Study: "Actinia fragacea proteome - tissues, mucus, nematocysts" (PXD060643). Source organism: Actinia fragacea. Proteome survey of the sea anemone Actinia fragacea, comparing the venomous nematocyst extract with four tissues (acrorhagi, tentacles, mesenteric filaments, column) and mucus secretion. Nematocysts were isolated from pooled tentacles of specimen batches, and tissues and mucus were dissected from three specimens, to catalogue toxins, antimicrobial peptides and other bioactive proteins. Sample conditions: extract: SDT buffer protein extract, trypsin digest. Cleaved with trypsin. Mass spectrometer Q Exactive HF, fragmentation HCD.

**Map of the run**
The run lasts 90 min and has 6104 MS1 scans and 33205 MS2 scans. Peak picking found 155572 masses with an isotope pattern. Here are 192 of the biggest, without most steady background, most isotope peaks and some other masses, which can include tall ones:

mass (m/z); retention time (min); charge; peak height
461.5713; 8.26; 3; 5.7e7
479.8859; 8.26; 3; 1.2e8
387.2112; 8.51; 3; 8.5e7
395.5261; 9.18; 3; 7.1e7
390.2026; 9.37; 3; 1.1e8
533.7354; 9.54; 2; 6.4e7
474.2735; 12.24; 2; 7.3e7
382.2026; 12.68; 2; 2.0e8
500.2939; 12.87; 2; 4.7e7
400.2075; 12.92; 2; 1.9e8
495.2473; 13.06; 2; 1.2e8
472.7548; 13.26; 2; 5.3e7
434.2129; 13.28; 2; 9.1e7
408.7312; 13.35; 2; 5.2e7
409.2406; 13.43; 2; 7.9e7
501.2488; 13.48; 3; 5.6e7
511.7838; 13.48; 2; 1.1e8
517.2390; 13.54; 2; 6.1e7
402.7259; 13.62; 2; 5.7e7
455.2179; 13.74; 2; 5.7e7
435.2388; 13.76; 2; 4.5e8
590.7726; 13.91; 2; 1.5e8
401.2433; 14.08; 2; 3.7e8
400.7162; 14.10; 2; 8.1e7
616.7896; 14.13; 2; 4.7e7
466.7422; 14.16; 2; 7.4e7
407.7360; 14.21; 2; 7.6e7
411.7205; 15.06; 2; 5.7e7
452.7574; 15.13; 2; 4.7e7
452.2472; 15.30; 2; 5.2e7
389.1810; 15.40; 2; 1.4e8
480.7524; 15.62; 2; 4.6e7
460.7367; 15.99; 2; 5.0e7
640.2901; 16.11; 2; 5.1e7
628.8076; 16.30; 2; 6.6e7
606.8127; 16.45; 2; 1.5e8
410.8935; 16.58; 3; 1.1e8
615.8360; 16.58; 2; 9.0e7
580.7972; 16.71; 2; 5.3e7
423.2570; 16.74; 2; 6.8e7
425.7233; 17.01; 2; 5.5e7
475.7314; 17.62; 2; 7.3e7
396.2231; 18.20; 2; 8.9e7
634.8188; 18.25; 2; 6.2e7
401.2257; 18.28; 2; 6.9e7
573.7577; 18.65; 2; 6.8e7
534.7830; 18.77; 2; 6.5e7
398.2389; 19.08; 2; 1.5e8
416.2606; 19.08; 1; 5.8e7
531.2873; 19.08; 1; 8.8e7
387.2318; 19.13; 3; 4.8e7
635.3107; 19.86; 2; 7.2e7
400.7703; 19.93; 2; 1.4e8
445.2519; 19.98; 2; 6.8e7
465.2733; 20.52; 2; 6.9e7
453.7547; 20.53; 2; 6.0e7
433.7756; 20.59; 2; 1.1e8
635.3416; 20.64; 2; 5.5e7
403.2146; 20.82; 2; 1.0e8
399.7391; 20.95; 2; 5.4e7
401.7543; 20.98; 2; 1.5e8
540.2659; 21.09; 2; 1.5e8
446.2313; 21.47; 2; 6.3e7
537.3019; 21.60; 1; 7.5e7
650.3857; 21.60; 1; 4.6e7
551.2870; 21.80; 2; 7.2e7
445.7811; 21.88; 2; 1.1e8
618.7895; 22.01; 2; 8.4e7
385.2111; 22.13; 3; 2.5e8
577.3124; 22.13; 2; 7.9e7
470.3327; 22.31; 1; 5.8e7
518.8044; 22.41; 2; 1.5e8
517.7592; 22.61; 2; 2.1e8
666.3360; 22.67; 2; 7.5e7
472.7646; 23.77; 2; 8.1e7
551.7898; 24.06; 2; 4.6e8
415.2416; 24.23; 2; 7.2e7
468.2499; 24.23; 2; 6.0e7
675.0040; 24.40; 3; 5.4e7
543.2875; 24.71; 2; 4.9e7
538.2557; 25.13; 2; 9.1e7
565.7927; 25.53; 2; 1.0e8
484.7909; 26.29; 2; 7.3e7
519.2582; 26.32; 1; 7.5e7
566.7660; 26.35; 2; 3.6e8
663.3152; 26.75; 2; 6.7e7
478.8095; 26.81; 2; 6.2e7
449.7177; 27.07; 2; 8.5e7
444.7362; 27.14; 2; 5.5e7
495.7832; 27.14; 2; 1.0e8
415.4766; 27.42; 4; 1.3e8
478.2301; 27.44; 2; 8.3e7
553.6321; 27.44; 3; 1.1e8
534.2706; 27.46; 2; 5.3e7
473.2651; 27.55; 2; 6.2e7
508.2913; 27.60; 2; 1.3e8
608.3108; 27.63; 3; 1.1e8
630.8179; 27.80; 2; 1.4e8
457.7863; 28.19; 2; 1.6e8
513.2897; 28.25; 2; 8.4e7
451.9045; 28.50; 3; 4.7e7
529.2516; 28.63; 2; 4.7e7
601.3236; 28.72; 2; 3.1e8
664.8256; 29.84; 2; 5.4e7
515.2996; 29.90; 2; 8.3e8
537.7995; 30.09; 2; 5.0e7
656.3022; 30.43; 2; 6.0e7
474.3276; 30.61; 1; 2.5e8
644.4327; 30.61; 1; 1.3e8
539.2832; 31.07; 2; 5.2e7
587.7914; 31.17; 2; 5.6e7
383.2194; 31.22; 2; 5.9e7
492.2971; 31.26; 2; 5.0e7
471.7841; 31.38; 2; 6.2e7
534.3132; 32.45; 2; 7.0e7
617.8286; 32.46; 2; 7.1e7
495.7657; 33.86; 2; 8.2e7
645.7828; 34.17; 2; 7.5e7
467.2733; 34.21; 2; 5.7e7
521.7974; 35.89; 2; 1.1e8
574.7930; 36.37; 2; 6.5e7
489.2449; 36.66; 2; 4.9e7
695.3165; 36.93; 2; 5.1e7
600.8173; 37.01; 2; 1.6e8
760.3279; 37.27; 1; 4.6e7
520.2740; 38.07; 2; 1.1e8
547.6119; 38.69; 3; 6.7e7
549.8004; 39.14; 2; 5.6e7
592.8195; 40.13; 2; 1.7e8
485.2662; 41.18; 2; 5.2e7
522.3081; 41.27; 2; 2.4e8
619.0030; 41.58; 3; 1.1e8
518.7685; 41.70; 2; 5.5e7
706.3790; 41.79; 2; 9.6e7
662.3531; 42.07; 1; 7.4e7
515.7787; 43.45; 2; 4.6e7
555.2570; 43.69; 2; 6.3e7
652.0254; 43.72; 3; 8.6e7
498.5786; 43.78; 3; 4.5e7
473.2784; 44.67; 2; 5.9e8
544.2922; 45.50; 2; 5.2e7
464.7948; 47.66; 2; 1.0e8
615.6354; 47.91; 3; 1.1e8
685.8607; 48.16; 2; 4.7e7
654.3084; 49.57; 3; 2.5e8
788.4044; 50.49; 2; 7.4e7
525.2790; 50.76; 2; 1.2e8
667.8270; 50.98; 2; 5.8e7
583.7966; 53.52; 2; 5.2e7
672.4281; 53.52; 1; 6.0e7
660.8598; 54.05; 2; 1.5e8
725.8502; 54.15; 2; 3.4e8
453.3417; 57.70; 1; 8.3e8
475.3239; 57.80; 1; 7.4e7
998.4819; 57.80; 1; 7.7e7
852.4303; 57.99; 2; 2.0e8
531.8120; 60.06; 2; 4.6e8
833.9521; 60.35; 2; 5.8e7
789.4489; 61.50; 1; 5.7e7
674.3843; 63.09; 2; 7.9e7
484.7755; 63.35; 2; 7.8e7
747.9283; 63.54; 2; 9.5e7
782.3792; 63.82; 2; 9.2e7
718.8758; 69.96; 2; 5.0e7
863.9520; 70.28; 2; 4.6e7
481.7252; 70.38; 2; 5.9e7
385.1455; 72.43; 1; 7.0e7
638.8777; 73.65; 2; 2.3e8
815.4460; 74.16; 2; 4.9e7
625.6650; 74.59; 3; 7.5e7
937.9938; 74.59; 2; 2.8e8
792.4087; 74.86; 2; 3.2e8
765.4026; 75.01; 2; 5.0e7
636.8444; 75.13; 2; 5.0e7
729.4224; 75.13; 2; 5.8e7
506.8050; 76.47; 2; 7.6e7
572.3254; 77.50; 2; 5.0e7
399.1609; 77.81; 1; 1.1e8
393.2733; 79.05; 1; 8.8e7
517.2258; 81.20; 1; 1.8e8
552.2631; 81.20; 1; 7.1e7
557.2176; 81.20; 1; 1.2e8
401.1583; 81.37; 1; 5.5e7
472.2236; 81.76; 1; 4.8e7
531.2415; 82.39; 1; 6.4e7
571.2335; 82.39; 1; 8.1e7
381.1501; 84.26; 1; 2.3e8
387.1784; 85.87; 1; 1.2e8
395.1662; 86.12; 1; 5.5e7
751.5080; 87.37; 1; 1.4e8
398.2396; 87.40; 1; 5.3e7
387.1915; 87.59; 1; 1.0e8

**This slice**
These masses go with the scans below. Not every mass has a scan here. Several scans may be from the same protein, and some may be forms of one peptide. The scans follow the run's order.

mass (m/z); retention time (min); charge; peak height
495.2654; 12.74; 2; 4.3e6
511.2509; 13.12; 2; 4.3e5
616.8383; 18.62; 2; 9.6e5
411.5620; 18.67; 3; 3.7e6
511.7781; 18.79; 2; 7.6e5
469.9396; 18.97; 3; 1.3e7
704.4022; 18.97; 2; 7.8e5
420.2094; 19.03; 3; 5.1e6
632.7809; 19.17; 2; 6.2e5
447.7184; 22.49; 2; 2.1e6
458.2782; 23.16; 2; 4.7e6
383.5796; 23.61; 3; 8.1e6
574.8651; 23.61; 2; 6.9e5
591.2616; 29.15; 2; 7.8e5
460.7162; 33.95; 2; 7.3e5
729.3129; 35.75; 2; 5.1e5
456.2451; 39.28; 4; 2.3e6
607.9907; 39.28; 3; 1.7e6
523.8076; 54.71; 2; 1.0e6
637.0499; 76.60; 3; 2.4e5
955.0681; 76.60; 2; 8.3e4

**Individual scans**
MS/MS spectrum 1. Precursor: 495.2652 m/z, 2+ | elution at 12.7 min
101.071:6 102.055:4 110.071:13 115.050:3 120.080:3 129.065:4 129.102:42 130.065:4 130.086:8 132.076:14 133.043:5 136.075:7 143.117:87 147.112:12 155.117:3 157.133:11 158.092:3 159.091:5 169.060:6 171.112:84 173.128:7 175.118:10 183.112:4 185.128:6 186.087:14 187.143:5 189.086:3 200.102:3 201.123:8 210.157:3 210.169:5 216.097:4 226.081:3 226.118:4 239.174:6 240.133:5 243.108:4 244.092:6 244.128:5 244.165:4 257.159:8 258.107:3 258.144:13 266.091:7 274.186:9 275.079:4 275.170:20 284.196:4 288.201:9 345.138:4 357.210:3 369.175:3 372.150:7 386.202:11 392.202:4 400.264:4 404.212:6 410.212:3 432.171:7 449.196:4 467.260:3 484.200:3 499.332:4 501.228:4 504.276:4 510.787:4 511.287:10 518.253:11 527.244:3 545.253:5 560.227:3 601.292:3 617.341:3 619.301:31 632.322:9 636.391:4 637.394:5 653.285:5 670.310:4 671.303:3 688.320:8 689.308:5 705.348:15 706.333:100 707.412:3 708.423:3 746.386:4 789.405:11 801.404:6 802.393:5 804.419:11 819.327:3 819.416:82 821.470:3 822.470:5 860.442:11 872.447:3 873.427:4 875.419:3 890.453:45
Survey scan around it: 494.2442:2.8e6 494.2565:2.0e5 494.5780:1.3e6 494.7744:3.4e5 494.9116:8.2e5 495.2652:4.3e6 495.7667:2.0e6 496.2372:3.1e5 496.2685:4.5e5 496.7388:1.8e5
Hits:
- VALSTNEQK | 99%
Protein: Glucose-6-phosphate isomerase (LOC116289815, A0A6P8HIW4, Actinia tenebrosa)
Assignments:
  706.333 y6
  143.117 a2
  171.112 b2
  819.416 y7
  890.453 y8
  129.102 y1-H2O
  619.301 y5
  275.170 y2
  258.144 y2-NH3
  147.112 y1
  157.133 int AL-CO
  518.253 y4
  386.202 y3-H2O
  688.320 y6-H2O
  257.159 y2-H2O
  201.123 int LS
  130.086 y1-NH3
  372.150 int NEQ
  432.171 int STNE
  173.128 int LS-CO
  404.212 y3
  244.092 int NE
  101.071 imm. Q
  185.128 int AL
  801.404 y7-H2O
  689.308 y6-NH3
  802.393 y7-NH3
  501.228 y4-NH3
  216.097 int TN
  873.427 y8-NH3
  284.196 b3
  183.112 int LS-H2O
  345.138 int TNE
  102.055 imm. E
  410.212 y7^2
  226.081 int NE-H2O
  258.107 int EQ
  872.447 y8-H2O
  189.086 int ST
  601.292 y5-H2O

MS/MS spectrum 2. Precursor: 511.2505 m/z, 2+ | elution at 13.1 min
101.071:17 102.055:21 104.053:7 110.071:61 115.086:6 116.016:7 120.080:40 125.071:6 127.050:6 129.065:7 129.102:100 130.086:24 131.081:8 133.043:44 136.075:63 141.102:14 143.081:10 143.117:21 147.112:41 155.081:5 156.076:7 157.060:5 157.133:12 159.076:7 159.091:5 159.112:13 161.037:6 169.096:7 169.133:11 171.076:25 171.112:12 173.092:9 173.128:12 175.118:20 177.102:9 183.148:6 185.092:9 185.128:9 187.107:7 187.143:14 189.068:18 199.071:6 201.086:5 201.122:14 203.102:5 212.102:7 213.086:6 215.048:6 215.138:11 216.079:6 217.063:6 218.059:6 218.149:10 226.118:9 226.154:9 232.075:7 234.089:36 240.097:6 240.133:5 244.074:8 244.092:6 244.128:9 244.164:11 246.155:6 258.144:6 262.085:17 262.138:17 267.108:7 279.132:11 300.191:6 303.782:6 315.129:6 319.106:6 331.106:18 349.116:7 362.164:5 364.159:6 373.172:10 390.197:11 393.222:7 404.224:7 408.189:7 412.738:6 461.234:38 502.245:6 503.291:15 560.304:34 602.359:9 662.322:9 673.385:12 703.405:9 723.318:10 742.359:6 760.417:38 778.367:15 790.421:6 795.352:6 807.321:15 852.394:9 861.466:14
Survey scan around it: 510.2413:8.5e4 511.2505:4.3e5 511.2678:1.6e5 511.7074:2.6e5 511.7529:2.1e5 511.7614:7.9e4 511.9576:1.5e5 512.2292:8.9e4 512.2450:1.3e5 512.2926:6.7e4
Hits:
- C(cam)TSIVAQDK | 99%
Protein: Acid ceramidase (LOC116286612, A0A6P8H9A2, Actinia tenebrosa)
Assignments:
  129.102 y1-H2O
  133.043 a1
  147.112 y1
  461.234 y4
  760.417 y7
  234.089 a2
  560.304 y5
  130.086 y1-NH3
  331.106 b3-H2O
  101.071 imm. Q
  262.085 b2
  262.138 y2
  861.466 y8
  673.385 y6
  390.197 y3
  373.172 y3-NH3
  244.128 y2-H2O
  244.074 b2-H2O
  349.116 b3
  300.191 int SIV
  742.359 b7-H2O
  502.245 precursor-H2O^2
  315.129 int AQD

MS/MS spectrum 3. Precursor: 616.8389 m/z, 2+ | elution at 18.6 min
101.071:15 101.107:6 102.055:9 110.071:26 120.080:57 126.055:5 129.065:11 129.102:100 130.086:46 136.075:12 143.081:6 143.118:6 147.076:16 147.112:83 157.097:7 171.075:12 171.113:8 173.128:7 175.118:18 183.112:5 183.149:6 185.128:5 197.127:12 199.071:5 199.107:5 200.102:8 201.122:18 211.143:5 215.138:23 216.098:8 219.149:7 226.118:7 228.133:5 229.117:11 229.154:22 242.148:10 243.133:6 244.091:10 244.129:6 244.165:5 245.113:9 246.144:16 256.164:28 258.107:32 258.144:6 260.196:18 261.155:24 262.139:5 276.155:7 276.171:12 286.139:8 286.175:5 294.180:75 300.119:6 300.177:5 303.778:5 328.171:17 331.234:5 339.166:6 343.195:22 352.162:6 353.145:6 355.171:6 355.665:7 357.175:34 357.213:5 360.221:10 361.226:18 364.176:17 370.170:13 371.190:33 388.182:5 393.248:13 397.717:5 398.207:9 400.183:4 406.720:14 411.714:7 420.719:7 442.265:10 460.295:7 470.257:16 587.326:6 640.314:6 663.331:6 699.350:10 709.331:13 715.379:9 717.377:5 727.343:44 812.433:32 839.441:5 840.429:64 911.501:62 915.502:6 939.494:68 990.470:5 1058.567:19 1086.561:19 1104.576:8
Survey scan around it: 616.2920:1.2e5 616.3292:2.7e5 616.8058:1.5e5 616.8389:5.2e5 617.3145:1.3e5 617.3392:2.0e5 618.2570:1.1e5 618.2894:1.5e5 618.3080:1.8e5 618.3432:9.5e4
Hits:
- GNRPTNSIVFK | 99%
Protein: Glucose-6-phosphate isomerase (LOC116289815, A0A6P8HIW4, Actinia tenebrosa)
Assignments:
  129.102 y1-H2O
  147.112 y1
  294.180 y2
  939.494 b9
  840.429 b8
  911.501 a9
  120.080 imm. F
  130.086 y1-NH3
  727.343 b7
  812.433 a8
  1058.567 a10
  1086.561 b10
  364.176 b7^2
  328.171 b3
  709.331 b7-H2O
  393.248 y3
  276.171 y2-H2O
  699.350 a7
  420.719 b8^2
  411.714 b8-H2O^2
  355.665 b7-NH3^2
  355.171 b7-H2O^2
  101.107 imm. K
  640.314 b6
  300.177 a3
  400.183 int PTNS

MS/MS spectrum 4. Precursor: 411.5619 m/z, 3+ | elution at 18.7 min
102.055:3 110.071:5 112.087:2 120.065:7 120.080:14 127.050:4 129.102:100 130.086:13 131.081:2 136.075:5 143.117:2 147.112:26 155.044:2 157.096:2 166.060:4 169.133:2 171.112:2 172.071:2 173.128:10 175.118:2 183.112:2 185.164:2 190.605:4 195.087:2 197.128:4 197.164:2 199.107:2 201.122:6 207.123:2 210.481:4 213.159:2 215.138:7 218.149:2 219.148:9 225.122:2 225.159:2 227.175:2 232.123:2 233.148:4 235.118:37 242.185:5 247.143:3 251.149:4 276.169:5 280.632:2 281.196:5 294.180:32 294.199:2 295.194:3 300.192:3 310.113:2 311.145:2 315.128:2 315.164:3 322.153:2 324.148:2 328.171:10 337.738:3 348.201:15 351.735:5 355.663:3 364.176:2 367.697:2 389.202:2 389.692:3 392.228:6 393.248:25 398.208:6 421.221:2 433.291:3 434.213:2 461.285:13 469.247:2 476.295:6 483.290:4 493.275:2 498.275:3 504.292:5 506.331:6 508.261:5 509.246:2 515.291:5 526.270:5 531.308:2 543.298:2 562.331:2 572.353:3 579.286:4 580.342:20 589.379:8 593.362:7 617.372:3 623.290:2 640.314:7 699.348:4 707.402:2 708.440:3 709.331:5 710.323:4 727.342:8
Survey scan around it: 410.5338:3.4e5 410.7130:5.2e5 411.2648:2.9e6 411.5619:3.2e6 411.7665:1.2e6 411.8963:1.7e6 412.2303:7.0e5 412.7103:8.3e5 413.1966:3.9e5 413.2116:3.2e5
The same neutral mass as scan 3, at another charge and at about the same time. Recurring here: scan 3's b3, b6, b7, b7^2, y1, y2 and y3.
Hits:
- GNRPTNSIVFK | 99%
Protein: Glucose-6-phosphate isomerase (LOC116289815, A0A6P8HIW4, Actinia tenebrosa)
Assignments:
  129.102 y1-H2O
  294.180 y2
  147.112 y1
  393.248 y3
  120.080 imm. F
  130.086 y1-NH3
  328.171 b3
  727.342 b7
  640.314 b6
  593.362 y5
  506.331 y4
  276.169 y2-H2O
  526.270 b5
  709.331 b7-H2O
  508.261 b5-H2O
  710.323 b7-NH3
  197.128 y3^2
  699.348 a7
  300.192 int SIV
  355.663 b7-NH3^2
  498.275 a5
  315.164 int NSI
  707.402 y6
  509.246 b5-NH3
  623.290 b6-NH3
  155.044 b2-NH3
  469.247 int NRPT
  364.176 b7^2
  531.308 y9^2
  172.071 b2
  311.145 b3-NH3
  112.087 imm. R-NH3

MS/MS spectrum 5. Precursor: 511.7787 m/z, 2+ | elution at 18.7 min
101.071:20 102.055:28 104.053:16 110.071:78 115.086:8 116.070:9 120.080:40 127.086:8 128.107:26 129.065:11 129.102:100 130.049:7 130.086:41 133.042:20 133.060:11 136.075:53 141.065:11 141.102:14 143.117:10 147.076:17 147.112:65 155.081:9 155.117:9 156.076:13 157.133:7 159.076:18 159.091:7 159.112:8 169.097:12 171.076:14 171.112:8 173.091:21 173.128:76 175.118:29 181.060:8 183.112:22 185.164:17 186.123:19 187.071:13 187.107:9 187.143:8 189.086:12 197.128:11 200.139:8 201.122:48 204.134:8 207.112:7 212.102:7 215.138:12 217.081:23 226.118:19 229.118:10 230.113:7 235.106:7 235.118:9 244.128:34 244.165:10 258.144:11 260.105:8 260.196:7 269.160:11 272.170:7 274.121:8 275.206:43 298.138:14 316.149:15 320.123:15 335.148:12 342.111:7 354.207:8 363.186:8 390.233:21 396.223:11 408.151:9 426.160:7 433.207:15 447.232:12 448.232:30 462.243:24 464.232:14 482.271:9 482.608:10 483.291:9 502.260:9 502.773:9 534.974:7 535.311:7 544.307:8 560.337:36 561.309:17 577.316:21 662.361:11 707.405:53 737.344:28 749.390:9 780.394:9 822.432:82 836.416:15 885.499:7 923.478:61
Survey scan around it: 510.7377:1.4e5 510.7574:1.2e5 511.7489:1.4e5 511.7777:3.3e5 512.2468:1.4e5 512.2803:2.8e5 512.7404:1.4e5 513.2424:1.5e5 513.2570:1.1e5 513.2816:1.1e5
Hits:
- VTDFGIDKK | 95%
Protein: Glucose-6-phosphate isomerase (LOC116289815, A0A6P8HIW4, Actinia tenebrosa)
Assignments:
  129.102 y1-H2O
  822.432 y7
  173.128 a2
  147.112 y1
  923.478 y8
  707.405 y6
  201.122 b2
  275.206 y2
  130.086 y1-NH3
  120.080 imm. F
  560.337 y5
  462.243 y8^2
  183.112 b2-H2O
  390.233 y3
  320.123 int DFG
  433.207 int DFGI
  316.149 b3
  298.138 b3-H2O
  502.773 precursor-H2O^2
  354.207 y6^2

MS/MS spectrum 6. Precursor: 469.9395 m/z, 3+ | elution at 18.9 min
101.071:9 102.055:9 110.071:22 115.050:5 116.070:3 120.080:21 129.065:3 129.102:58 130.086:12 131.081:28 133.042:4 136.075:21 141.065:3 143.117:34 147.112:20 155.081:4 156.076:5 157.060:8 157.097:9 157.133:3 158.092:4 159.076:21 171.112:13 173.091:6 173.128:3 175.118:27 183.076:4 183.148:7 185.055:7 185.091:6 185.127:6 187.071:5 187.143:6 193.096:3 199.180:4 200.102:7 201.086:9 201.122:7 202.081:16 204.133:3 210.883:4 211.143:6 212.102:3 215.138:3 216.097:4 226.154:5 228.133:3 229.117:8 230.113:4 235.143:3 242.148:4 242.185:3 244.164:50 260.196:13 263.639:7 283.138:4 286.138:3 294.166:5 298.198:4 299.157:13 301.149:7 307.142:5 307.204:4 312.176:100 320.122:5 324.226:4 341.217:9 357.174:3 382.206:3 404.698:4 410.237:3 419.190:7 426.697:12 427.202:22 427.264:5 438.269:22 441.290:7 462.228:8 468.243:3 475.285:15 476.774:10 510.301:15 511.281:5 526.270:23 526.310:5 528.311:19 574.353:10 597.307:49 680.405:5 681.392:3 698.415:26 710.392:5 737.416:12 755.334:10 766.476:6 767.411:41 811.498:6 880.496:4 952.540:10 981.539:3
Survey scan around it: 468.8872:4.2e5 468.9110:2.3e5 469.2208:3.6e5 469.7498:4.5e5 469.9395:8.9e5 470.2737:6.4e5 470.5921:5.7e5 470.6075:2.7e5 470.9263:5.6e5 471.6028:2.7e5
Hits:
- KVAQTIGIAVDHR | 99%
Protein: 60S ribosomal protein L13 (LOC116297837, A0A6P8I3C7, Actinia tenebrosa)
Assignments:
  312.176 y2
  597.307 y5
  767.411 y7
  175.118 y1
  698.415 b7
  526.270 y4
  427.202 y3
  110.071 imm. H
  528.311 b5
  510.301 b5-H2O
  299.157 y5^2
  341.217 int GIAV
  101.071 imm. Q
  263.639 y4^2
  301.149 int AQT
  211.143 b2-NH3
  811.498 b8
  710.392 y6
  680.405 b7-H2O
  294.166 y2-H2O
  511.281 b5-NH3
  427.264 b4
  242.148 int GIA
  880.496 y8
  283.138 int AQT-H2O
  158.092 y1-NH3
  410.237 b4-NH3
  981.539 y9
  681.392 b7-NH3
  286.138 int AVD

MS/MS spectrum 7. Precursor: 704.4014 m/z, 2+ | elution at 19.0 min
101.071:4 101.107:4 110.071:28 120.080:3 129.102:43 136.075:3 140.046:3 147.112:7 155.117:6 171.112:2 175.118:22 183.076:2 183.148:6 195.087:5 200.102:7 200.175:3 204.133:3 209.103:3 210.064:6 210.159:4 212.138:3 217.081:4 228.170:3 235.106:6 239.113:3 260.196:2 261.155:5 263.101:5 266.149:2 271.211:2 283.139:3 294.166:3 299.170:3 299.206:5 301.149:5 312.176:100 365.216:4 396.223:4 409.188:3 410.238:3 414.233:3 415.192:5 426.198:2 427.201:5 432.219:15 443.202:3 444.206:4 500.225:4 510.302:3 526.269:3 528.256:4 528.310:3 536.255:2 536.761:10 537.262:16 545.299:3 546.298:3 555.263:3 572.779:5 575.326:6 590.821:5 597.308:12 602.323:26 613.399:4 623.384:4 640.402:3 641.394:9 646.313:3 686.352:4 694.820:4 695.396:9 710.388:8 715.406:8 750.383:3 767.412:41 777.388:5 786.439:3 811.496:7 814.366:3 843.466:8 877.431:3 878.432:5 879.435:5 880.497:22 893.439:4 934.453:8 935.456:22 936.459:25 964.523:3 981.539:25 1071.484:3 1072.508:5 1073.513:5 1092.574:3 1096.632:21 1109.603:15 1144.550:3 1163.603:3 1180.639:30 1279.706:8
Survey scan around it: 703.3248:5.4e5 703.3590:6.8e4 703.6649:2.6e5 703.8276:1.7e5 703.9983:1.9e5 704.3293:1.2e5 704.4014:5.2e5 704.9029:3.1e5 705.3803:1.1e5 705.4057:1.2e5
The same neutral mass as scan 6, at another charge and at about the same time. Shared peaks include that scan's y2, y3, y4, y5, y6, y7, y8 and y9.
Hits:
- KVAQTIGIAVDHR | 90%
Protein: 60S ribosomal protein L13 (LOC116297837, A0A6P8I3C7, Actinia tenebrosa)
Assignments:
  312.176 y2
  767.412 y7
  1180.639 y11
  110.071 imm. H
  981.539 y9
  880.497 y8
  175.118 y1
  1096.632 b11
  1109.603 y10
  597.308 y5
  641.394 b6
  695.396 precursor-H2O^2
  1279.706 y12
  710.388 y6
  811.496 b8
  200.102 int AQ
  590.821 y11^2
  299.206 b3
  427.201 y3
  301.149 int AQT
  101.071 imm. Q
  623.384 b6-H2O
  101.107 a1
  613.399 a6
  210.159 b2-H2O
  414.233 int AQTI
  409.188 y3-H2O
  283.139 int AQT-H2O
  546.298 y10-H2O^2
  526.269 y4
  228.170 b2
  750.383 y7-NH3
  1163.603 y11-NH3
  294.166 y2-H2O
  1092.574 y10-NH3
  299.170 int VAQ
  200.175 a2
  510.302 b5-H2O
  410.238 b4-NH3
  528.310 b5
  964.523 y9-NH3
  271.211 a3
  171.112 int VA

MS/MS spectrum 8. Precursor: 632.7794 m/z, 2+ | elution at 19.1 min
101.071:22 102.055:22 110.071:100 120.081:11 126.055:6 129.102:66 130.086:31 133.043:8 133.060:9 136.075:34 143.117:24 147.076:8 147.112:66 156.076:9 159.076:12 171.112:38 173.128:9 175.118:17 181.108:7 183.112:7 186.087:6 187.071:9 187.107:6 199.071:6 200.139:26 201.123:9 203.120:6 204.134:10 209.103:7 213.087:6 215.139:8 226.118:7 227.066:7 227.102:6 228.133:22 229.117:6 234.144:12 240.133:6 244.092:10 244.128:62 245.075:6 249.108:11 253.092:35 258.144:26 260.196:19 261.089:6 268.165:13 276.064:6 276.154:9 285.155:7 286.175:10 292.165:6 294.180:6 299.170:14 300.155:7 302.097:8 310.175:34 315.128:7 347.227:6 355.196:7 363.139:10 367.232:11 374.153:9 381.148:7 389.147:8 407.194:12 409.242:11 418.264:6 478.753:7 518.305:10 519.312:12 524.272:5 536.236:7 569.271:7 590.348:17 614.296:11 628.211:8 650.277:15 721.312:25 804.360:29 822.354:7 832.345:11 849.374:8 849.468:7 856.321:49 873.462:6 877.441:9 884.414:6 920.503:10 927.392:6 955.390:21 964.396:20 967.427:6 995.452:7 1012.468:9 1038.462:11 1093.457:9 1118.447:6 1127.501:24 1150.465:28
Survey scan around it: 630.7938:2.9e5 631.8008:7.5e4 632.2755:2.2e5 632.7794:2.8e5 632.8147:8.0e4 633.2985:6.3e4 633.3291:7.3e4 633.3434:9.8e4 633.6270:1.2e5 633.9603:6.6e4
Hits:
- HDQSC(cam)LDVYK | 90%
Protein: Complement C1q subcomponent subunit B-like isoform X1 (LOC116299674, A0A6P8IDG2, Actinia tenebrosa)
Assignments:
  110.071 imm. H
  129.102 y1-H2O
  147.112 y1
  856.321 b7
  253.092 b2
  136.075 imm. Y
  310.175 y2
  130.086 y1-NH3
  1127.501 y9
  101.071 imm. Q
  955.390 b8
  409.242 y3
  363.139 b3-H2O
  1012.468 y8
  389.147 int C(cam)LD
  133.043 imm. C(cam)
  628.211 b5
  995.452 y8-NH3
  381.148 b3
  927.392 a8
  884.414 y7
  292.165 y2-H2O
  1118.447 b9
  524.272 y4

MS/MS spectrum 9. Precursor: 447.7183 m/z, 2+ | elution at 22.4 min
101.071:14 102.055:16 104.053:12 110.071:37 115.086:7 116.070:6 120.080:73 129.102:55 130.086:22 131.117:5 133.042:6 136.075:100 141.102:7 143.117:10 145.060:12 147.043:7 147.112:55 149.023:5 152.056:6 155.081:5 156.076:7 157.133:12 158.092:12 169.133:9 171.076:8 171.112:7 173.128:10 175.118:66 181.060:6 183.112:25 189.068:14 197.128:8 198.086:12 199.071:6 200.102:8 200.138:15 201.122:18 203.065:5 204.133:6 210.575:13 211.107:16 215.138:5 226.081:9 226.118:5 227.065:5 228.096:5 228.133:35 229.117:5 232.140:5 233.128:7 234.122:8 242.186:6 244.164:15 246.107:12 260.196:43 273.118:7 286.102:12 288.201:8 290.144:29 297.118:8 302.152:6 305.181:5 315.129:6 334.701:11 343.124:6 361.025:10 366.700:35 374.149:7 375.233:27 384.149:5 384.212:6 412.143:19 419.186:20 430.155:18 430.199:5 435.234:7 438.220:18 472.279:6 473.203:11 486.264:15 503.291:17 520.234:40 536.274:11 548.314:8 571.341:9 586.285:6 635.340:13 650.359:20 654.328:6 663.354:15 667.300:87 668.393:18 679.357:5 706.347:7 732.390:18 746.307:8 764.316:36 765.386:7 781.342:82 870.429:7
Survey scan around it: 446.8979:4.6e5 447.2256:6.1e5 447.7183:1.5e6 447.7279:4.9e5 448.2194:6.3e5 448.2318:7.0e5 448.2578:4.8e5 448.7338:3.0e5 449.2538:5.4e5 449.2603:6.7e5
Hits:
- INFTEDR | 95%
Protein: Glucose-6-phosphate isomerase (LOC116289815, A0A6P8HIW4, Actinia tenebrosa)
Assignments:
  667.300 y5
  781.342 y6
  120.080 imm. F
  175.118 y1
  520.234 y4
  764.316 y6-NH3
  228.133 b2
  290.144 y2
  419.186 y3
  211.107 b2-NH3
  102.055 imm. E
  200.138 a2
  158.092 y1-NH3
  273.118 y2-NH3

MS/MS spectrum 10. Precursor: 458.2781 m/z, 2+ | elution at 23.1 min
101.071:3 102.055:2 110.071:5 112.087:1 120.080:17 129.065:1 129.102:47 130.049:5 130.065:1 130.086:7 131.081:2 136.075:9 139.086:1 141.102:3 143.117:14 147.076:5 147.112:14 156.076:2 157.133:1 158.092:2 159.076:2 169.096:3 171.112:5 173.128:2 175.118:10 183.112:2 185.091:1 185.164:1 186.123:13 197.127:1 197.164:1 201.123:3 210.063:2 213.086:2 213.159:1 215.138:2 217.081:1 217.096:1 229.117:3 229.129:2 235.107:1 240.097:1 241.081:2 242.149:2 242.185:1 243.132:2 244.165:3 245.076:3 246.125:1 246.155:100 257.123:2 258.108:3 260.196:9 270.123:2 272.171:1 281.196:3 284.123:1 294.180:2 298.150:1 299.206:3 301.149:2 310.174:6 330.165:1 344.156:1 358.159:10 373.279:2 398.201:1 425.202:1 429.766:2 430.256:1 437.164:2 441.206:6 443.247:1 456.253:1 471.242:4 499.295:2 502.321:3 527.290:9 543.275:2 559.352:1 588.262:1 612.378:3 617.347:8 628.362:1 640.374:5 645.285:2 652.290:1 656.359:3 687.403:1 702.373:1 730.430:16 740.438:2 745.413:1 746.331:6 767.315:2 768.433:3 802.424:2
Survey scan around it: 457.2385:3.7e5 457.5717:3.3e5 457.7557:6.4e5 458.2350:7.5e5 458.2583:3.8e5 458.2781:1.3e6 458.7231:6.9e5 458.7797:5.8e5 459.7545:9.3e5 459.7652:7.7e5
Hits:
- AVKDELLK | 80%
Assignments:
  129.102 y1-H2O
  147.112 y1
  143.117 a2
  260.196 y2
  617.347 y5
  130.086 y1-NH3
  171.112 b2
  656.359 b6
  299.206 b3
  502.321 y4
  281.196 b3-H2O
  373.279 y3
  543.275 b5
  102.055 imm. E
  242.185 y2-H2O
  628.362 a6

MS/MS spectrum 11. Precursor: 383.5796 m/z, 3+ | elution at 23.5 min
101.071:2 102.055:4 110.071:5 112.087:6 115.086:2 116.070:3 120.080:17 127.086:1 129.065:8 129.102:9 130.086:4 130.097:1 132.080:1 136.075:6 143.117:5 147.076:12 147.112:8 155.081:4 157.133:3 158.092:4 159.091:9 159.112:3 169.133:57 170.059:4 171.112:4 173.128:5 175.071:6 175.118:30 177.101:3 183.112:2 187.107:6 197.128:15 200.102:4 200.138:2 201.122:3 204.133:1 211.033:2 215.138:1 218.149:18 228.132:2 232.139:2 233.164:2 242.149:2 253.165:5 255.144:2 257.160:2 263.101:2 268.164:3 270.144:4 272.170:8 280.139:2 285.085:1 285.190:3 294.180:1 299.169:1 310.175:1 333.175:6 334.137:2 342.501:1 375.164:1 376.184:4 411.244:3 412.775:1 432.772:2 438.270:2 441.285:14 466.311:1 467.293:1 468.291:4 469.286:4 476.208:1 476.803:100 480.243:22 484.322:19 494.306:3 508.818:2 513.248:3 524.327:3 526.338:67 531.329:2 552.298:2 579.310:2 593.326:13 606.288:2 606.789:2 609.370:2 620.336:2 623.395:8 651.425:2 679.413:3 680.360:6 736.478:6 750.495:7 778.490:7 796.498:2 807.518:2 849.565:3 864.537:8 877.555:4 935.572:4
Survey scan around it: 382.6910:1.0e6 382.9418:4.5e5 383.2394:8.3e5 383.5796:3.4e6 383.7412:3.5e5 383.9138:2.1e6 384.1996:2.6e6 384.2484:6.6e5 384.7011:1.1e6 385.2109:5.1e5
Hits:
- PVAGAIRPIVR | 99%
Protein: 60S ribosomal protein L13 (LOC116297837, A0A6P8I3C7, Actinia tenebrosa)
Assignments:
  476.803 y9^2
  526.338 y10^2
  169.133 a2
  175.118 y1
  484.322 y4
  197.128 b2
  441.285 y8^2
  129.065 int AG
  623.395 y5-NH3
  864.537 y8-NH3
  736.478 y6-NH3
  112.087 imm. R-NH3
  143.117 int VA-CO
  171.112 int VA
  158.092 y1-NH3
  468.291 y9-NH3^2
  200.102 int AGA
  935.572 y9-NH3
  268.164 b3
  228.132 int VAG
  257.160 y2-NH3
  101.071 int AG-CO
  242.149 int GAI
  807.518 y7-NH3
  432.772 y8-NH3^2
  438.270 b9^2
  299.169 int VAGA
  467.293 y4-NH3
  412.775 y7^2
  466.311 y4-H2O

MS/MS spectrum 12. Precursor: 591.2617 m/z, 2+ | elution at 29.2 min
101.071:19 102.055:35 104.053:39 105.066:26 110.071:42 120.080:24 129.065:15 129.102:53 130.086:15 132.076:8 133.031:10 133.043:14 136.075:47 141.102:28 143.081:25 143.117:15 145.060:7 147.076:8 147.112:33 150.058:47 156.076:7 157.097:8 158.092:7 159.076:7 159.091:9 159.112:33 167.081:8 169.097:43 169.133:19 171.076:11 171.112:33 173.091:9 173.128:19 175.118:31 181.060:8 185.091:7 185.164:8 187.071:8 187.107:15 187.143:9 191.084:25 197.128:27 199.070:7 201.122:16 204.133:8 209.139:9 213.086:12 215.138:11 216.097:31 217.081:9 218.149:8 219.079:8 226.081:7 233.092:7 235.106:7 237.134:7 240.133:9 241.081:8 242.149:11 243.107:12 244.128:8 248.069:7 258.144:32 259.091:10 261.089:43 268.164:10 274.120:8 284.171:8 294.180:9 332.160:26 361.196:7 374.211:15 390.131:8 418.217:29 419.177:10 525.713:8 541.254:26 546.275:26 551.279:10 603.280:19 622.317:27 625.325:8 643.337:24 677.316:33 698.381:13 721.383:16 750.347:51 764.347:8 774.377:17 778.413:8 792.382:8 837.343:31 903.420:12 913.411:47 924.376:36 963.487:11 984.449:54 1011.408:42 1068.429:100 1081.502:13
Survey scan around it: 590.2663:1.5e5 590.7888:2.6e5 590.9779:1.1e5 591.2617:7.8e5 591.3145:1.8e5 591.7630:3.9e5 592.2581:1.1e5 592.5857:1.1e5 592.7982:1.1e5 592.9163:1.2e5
Hits:
- IGSSC(cam)MQGWR | 99%
Protein: protein-serine/threonine phosphatase (LOC116287342, A0A6P8HB30, Actinia tenebrosa)
Assignments:
  1068.429 y9
  1011.408 y8
  104.053 imm. M
  924.376 y7
  677.316 y5
  171.112 b2
  258.144 b3
  837.343 y6
  175.118 y1
  418.217 y3
  546.275 y4
  101.071 imm. Q
  143.117 a2
  133.043 imm. C(cam)
  419.177 y6^2
  240.133 b3-H2O
  159.091 imm. W
  525.713 y9-H2O^2
  361.196 y2
  158.092 y1-NH3

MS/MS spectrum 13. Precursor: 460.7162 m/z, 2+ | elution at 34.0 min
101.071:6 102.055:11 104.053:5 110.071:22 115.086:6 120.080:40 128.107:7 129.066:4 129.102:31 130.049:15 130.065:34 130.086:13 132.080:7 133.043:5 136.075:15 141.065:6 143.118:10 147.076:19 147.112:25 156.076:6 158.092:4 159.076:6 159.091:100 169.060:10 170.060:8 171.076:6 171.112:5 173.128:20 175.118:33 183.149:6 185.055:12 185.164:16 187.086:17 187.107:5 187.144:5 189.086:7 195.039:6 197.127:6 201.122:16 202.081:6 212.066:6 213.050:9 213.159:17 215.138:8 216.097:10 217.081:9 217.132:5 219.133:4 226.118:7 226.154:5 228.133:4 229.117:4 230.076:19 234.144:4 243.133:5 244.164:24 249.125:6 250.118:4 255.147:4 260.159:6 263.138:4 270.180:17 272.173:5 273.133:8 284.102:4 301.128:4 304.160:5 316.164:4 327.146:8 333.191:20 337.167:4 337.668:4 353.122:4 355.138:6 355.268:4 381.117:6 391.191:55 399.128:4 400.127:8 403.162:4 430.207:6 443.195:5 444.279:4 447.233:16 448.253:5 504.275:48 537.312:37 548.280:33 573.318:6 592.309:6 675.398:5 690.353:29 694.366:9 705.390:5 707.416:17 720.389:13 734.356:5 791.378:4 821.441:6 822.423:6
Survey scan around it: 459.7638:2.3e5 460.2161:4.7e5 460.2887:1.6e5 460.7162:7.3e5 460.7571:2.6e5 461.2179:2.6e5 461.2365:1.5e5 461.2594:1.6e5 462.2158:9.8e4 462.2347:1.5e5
Hits:
- EGWTNWK | 99%
Protein: alpha-L-fucosidase (LOC116295976, A0A6P8I4V7, Actinia tenebrosa)
Assignments:
  159.091 imm. W
  548.280 y4
  129.102 y1-H2O
  147.112 y1
  333.191 y2
  447.233 y3
  130.086 y1-NH3
  102.055 a1
  169.060 b2-H2O
  355.138 b3-H2O
  159.076 a2
  430.207 y3-NH3
  734.356 y5
  316.164 y2-NH3
  791.378 y6

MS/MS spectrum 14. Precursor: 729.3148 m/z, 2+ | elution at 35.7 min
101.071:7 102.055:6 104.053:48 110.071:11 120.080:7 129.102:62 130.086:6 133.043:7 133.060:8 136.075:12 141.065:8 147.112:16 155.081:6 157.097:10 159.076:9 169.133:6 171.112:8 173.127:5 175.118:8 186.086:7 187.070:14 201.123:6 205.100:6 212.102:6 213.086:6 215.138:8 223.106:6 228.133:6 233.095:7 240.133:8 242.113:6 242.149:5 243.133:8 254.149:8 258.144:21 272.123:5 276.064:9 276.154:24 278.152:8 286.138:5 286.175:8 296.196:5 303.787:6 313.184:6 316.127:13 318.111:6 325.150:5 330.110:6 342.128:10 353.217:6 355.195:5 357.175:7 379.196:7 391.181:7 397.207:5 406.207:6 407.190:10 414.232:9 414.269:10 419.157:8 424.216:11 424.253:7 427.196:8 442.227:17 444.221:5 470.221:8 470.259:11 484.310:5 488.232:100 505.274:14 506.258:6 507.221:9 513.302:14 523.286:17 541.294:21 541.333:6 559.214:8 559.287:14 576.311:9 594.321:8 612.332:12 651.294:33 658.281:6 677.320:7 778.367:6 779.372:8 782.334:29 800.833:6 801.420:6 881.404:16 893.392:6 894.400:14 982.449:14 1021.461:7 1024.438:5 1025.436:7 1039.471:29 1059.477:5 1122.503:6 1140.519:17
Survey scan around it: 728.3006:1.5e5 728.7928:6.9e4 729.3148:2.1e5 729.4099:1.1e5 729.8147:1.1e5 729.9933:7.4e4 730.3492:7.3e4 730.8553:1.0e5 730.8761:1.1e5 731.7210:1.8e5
Hits:
- ADMTGTVMYPDEK | 99%
Protein: Complex I-49kD (LOC116303509, A0A6P8IPW9, Actinia tenebrosa)
Assignments:
  488.232 y4
  129.102 y1-H2O
  104.053 imm. M
  651.294 y5
  782.334 y6
  1039.471 y9
  276.154 y2
  258.144 y2-H2O
  1140.519 y10
  881.404 y7
  147.112 y1
  982.449 y8
  187.070 b2
  136.075 imm. Y
  342.128 int PDE
  159.076 a2
  470.221 y4-H2O
  419.157 b4
  559.214 b6-H2O
  233.095 int MT
  1021.461 y9-H2O
  391.181 y3
  658.281 b7-H2O
  1122.503 y10-H2O
  205.100 int MT-CO
  318.111 b3
  213.086 int PD
  130.086 y1-NH3
  201.123 int TV
  102.055 imm. E
  173.127 int TV-CO

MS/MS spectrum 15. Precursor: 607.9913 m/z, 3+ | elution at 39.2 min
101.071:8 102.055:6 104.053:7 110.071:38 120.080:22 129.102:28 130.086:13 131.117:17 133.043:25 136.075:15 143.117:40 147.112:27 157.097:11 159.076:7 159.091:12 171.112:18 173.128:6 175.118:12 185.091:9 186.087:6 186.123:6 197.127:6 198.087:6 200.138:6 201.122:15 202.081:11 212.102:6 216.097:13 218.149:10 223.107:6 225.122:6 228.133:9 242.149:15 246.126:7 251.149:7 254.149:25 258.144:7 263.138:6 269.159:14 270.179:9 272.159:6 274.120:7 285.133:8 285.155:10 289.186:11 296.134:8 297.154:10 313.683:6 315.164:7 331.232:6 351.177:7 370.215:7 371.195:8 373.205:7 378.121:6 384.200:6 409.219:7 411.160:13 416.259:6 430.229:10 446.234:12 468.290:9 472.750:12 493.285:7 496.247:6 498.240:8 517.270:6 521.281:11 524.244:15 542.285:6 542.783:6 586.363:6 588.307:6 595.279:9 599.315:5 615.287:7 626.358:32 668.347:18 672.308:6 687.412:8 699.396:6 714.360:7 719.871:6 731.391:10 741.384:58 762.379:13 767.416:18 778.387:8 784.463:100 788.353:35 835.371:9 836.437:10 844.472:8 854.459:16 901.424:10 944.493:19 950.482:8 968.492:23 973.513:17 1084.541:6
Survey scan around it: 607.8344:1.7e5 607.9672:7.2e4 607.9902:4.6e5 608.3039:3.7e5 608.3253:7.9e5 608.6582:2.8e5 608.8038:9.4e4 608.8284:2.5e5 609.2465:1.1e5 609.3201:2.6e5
Hits:
- GLNVHFVSNIDGTHIAK | 99%
Protein: Glucose-6-phosphate isomerase (LOC116289815, A0A6P8HIW4, Actinia tenebrosa)
Assignments:
  741.384 y7
  143.117 a2
  110.071 imm. H
  626.358 y6
  129.102 y1-H2O
  147.112 y1
  968.492 b9
  120.080 imm. F
  668.347 b6
  171.112 b2
  767.416 b7
  201.122 y2-NH3
  411.160 int DGTH
  130.086 y1-NH3
  521.281 b5
  297.154 int SNI-H2O
  285.155 b3
  218.149 y2
  836.437 b8-H2O
  468.290 y4
  950.482 b9-H2O
  371.195 y7^2
  296.134 int GTH
  498.240 int NVHF
  315.164 int SNI
  351.177 int NVH
  409.219 int GTHI
  493.285 a5
  200.138 y2-H2O
  313.683 y6^2
  719.871 y13^2
  384.200 int VHF
  331.232 y3

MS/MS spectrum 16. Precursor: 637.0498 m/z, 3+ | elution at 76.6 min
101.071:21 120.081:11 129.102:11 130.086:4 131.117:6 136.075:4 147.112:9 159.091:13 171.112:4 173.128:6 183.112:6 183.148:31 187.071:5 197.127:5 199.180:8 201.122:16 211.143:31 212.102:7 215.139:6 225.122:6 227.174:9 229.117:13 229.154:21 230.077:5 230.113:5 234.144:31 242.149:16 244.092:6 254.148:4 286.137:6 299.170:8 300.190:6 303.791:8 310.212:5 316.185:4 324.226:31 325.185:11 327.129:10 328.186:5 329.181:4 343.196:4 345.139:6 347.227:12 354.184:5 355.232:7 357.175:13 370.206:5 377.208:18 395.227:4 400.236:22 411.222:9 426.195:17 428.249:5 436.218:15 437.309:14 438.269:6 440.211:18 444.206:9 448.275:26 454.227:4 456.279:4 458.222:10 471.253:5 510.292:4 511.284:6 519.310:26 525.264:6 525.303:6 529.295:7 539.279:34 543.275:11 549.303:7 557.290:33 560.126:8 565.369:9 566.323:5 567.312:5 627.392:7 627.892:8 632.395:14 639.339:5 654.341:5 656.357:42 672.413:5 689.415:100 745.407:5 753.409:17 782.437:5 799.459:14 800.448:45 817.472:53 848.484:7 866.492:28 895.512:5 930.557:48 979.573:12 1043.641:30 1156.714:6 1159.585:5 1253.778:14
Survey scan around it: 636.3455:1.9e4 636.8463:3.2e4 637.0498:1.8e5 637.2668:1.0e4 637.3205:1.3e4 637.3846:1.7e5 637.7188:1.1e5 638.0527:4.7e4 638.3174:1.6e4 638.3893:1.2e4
Hits:
- LDQTVVPILLQGLATLSK | 99%
Protein: Protein dpy-30 homolog (LOC116301309, A0A6P8II37, Actinia tenebrosa)
Assignments:
  689.415 y7
  817.472 y8
  930.557 y9
  800.448 y8-NH3
  656.357 b6
  539.279 b5-H2O
  557.290 b5
  211.143 int PI
  183.148 int PI-CO
  234.144 y2
  324.226 int PIL
  1043.641 y10
  866.492 b8
  448.275 y4
  519.310 y5
  400.236 y8-H2O^2
  101.071 imm. Q
  440.211 b4-H2O
  753.409 b7
  242.149 int LQ
  201.122 a2
  632.395 y6
  1253.778 y12
  799.459 y8-H2O
  437.309 int PILL
  357.175 b3
  229.117 b2
  979.573 b9
  347.227 y3
  129.102 y1-H2O
  458.222 b4
  327.129 int DQT-H2O
  444.206 int DQTV
  227.174 int IL
  147.112 y1
  565.369 int PILLQ
  627.892 y12^2 iso1
  199.180 int IL-CO
  299.170 int LQG
  848.484 b8-H2O
  529.295 a5
  627.392 y12^2
  212.102 int QT-H2O
  355.232 int LLQ
  300.190 int TVV
  345.139 int DQT
  215.139 int TL
  244.092 int DQ
  1156.714 y11
  428.249 int QTVV
  370.206 int QGLA
  197.127 int VP
  310.212 int VPI
  230.113 int QT
  329.181 a3
  130.086 y1-NH3
  171.112 int GL
  343.196 int GLAT

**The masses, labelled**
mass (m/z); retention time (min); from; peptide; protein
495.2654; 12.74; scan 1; VALSTNEQK; Glucose-6-phosphate isomerase (A0A6P8HIW4)
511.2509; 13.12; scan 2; C(cam)TSIVAQDK; Acid ceramidase (A0A6P8H9A2)
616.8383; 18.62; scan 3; GNRPTNSIVFK; Glucose-6-phosphate isomerase (A0A6P8HIW4)
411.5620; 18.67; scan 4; GNRPTNSIVFK; Glucose-6-phosphate isomerase (A0A6P8HIW4)
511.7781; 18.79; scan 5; VTDFGIDKK; Glucose-6-phosphate isomerase (A0A6P8HIW4)
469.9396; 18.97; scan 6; KVAQTIGIAVDHR; 60S ribosomal protein L13 (A0A6P8I3C7)
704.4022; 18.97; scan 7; KVAQTIGIAVDHR; 60S ribosomal protein L13 (A0A6P8I3C7)
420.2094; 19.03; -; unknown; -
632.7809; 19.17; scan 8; HDQSC(cam)LDVYK; Complement C1q subcomponent subunit B-like isoform X1 (A0A6P8IDG2)
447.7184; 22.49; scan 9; INFTEDR; Glucose-6-phosphate isomerase (A0A6P8HIW4)
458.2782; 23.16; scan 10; AVKDELLK (uncertain); -
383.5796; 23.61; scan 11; PVAGAIRPIVR; 60S ribosomal protein L13 (A0A6P8I3C7)
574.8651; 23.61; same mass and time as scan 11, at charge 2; PVAGAIRPIVR; 60S ribosomal protein L13 (A0A6P8I3C7)
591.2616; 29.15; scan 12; IGSSC(cam)MQGWR; protein-serine/threonine phosphatase (A0A6P8HB30)
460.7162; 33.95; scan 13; EGWTNWK; alpha-L-fucosidase (A0A6P8I4V7)
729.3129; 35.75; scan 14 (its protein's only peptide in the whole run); ADMTGTVMYPDEK; Complex I-49kD (A0A6P8IPW9) (rests on one peptide)
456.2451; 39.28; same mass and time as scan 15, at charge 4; GLNVHFVSNIDGTHIAK; Glucose-6-phosphate isomerase (A0A6P8HIW4)
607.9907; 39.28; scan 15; GLNVHFVSNIDGTHIAK; Glucose-6-phosphate isomerase (A0A6P8HIW4)
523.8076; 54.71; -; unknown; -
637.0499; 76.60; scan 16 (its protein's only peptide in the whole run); LDQTVVPILLQGLATLSK; Protein dpy-30 homolog (A0A6P8II37) (rests on one peptide)
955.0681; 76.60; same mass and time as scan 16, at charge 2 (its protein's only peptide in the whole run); LDQTVVPILLQGLATLSK; Protein dpy-30 homolog (A0A6P8II37) (rests on one peptide)

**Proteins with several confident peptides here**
- Scans 1, 3, 4, 5, 9 and 15: 5 peptides of Glucose-6-phosphate isomerase (LOC116289815, A0A6P8HIW4, Actinia tenebrosa). These scans cover residues 102-108, 190-206, 256-273 and 482-492 of its 565 residues.
- Scans 6, 7 and 11: 2 peptides of 60S ribosomal protein L13 (LOC116297837, A0A6P8I3C7, Actinia tenebrosa). These scans cover residues 50-60 and 89-101 of its 211 residues.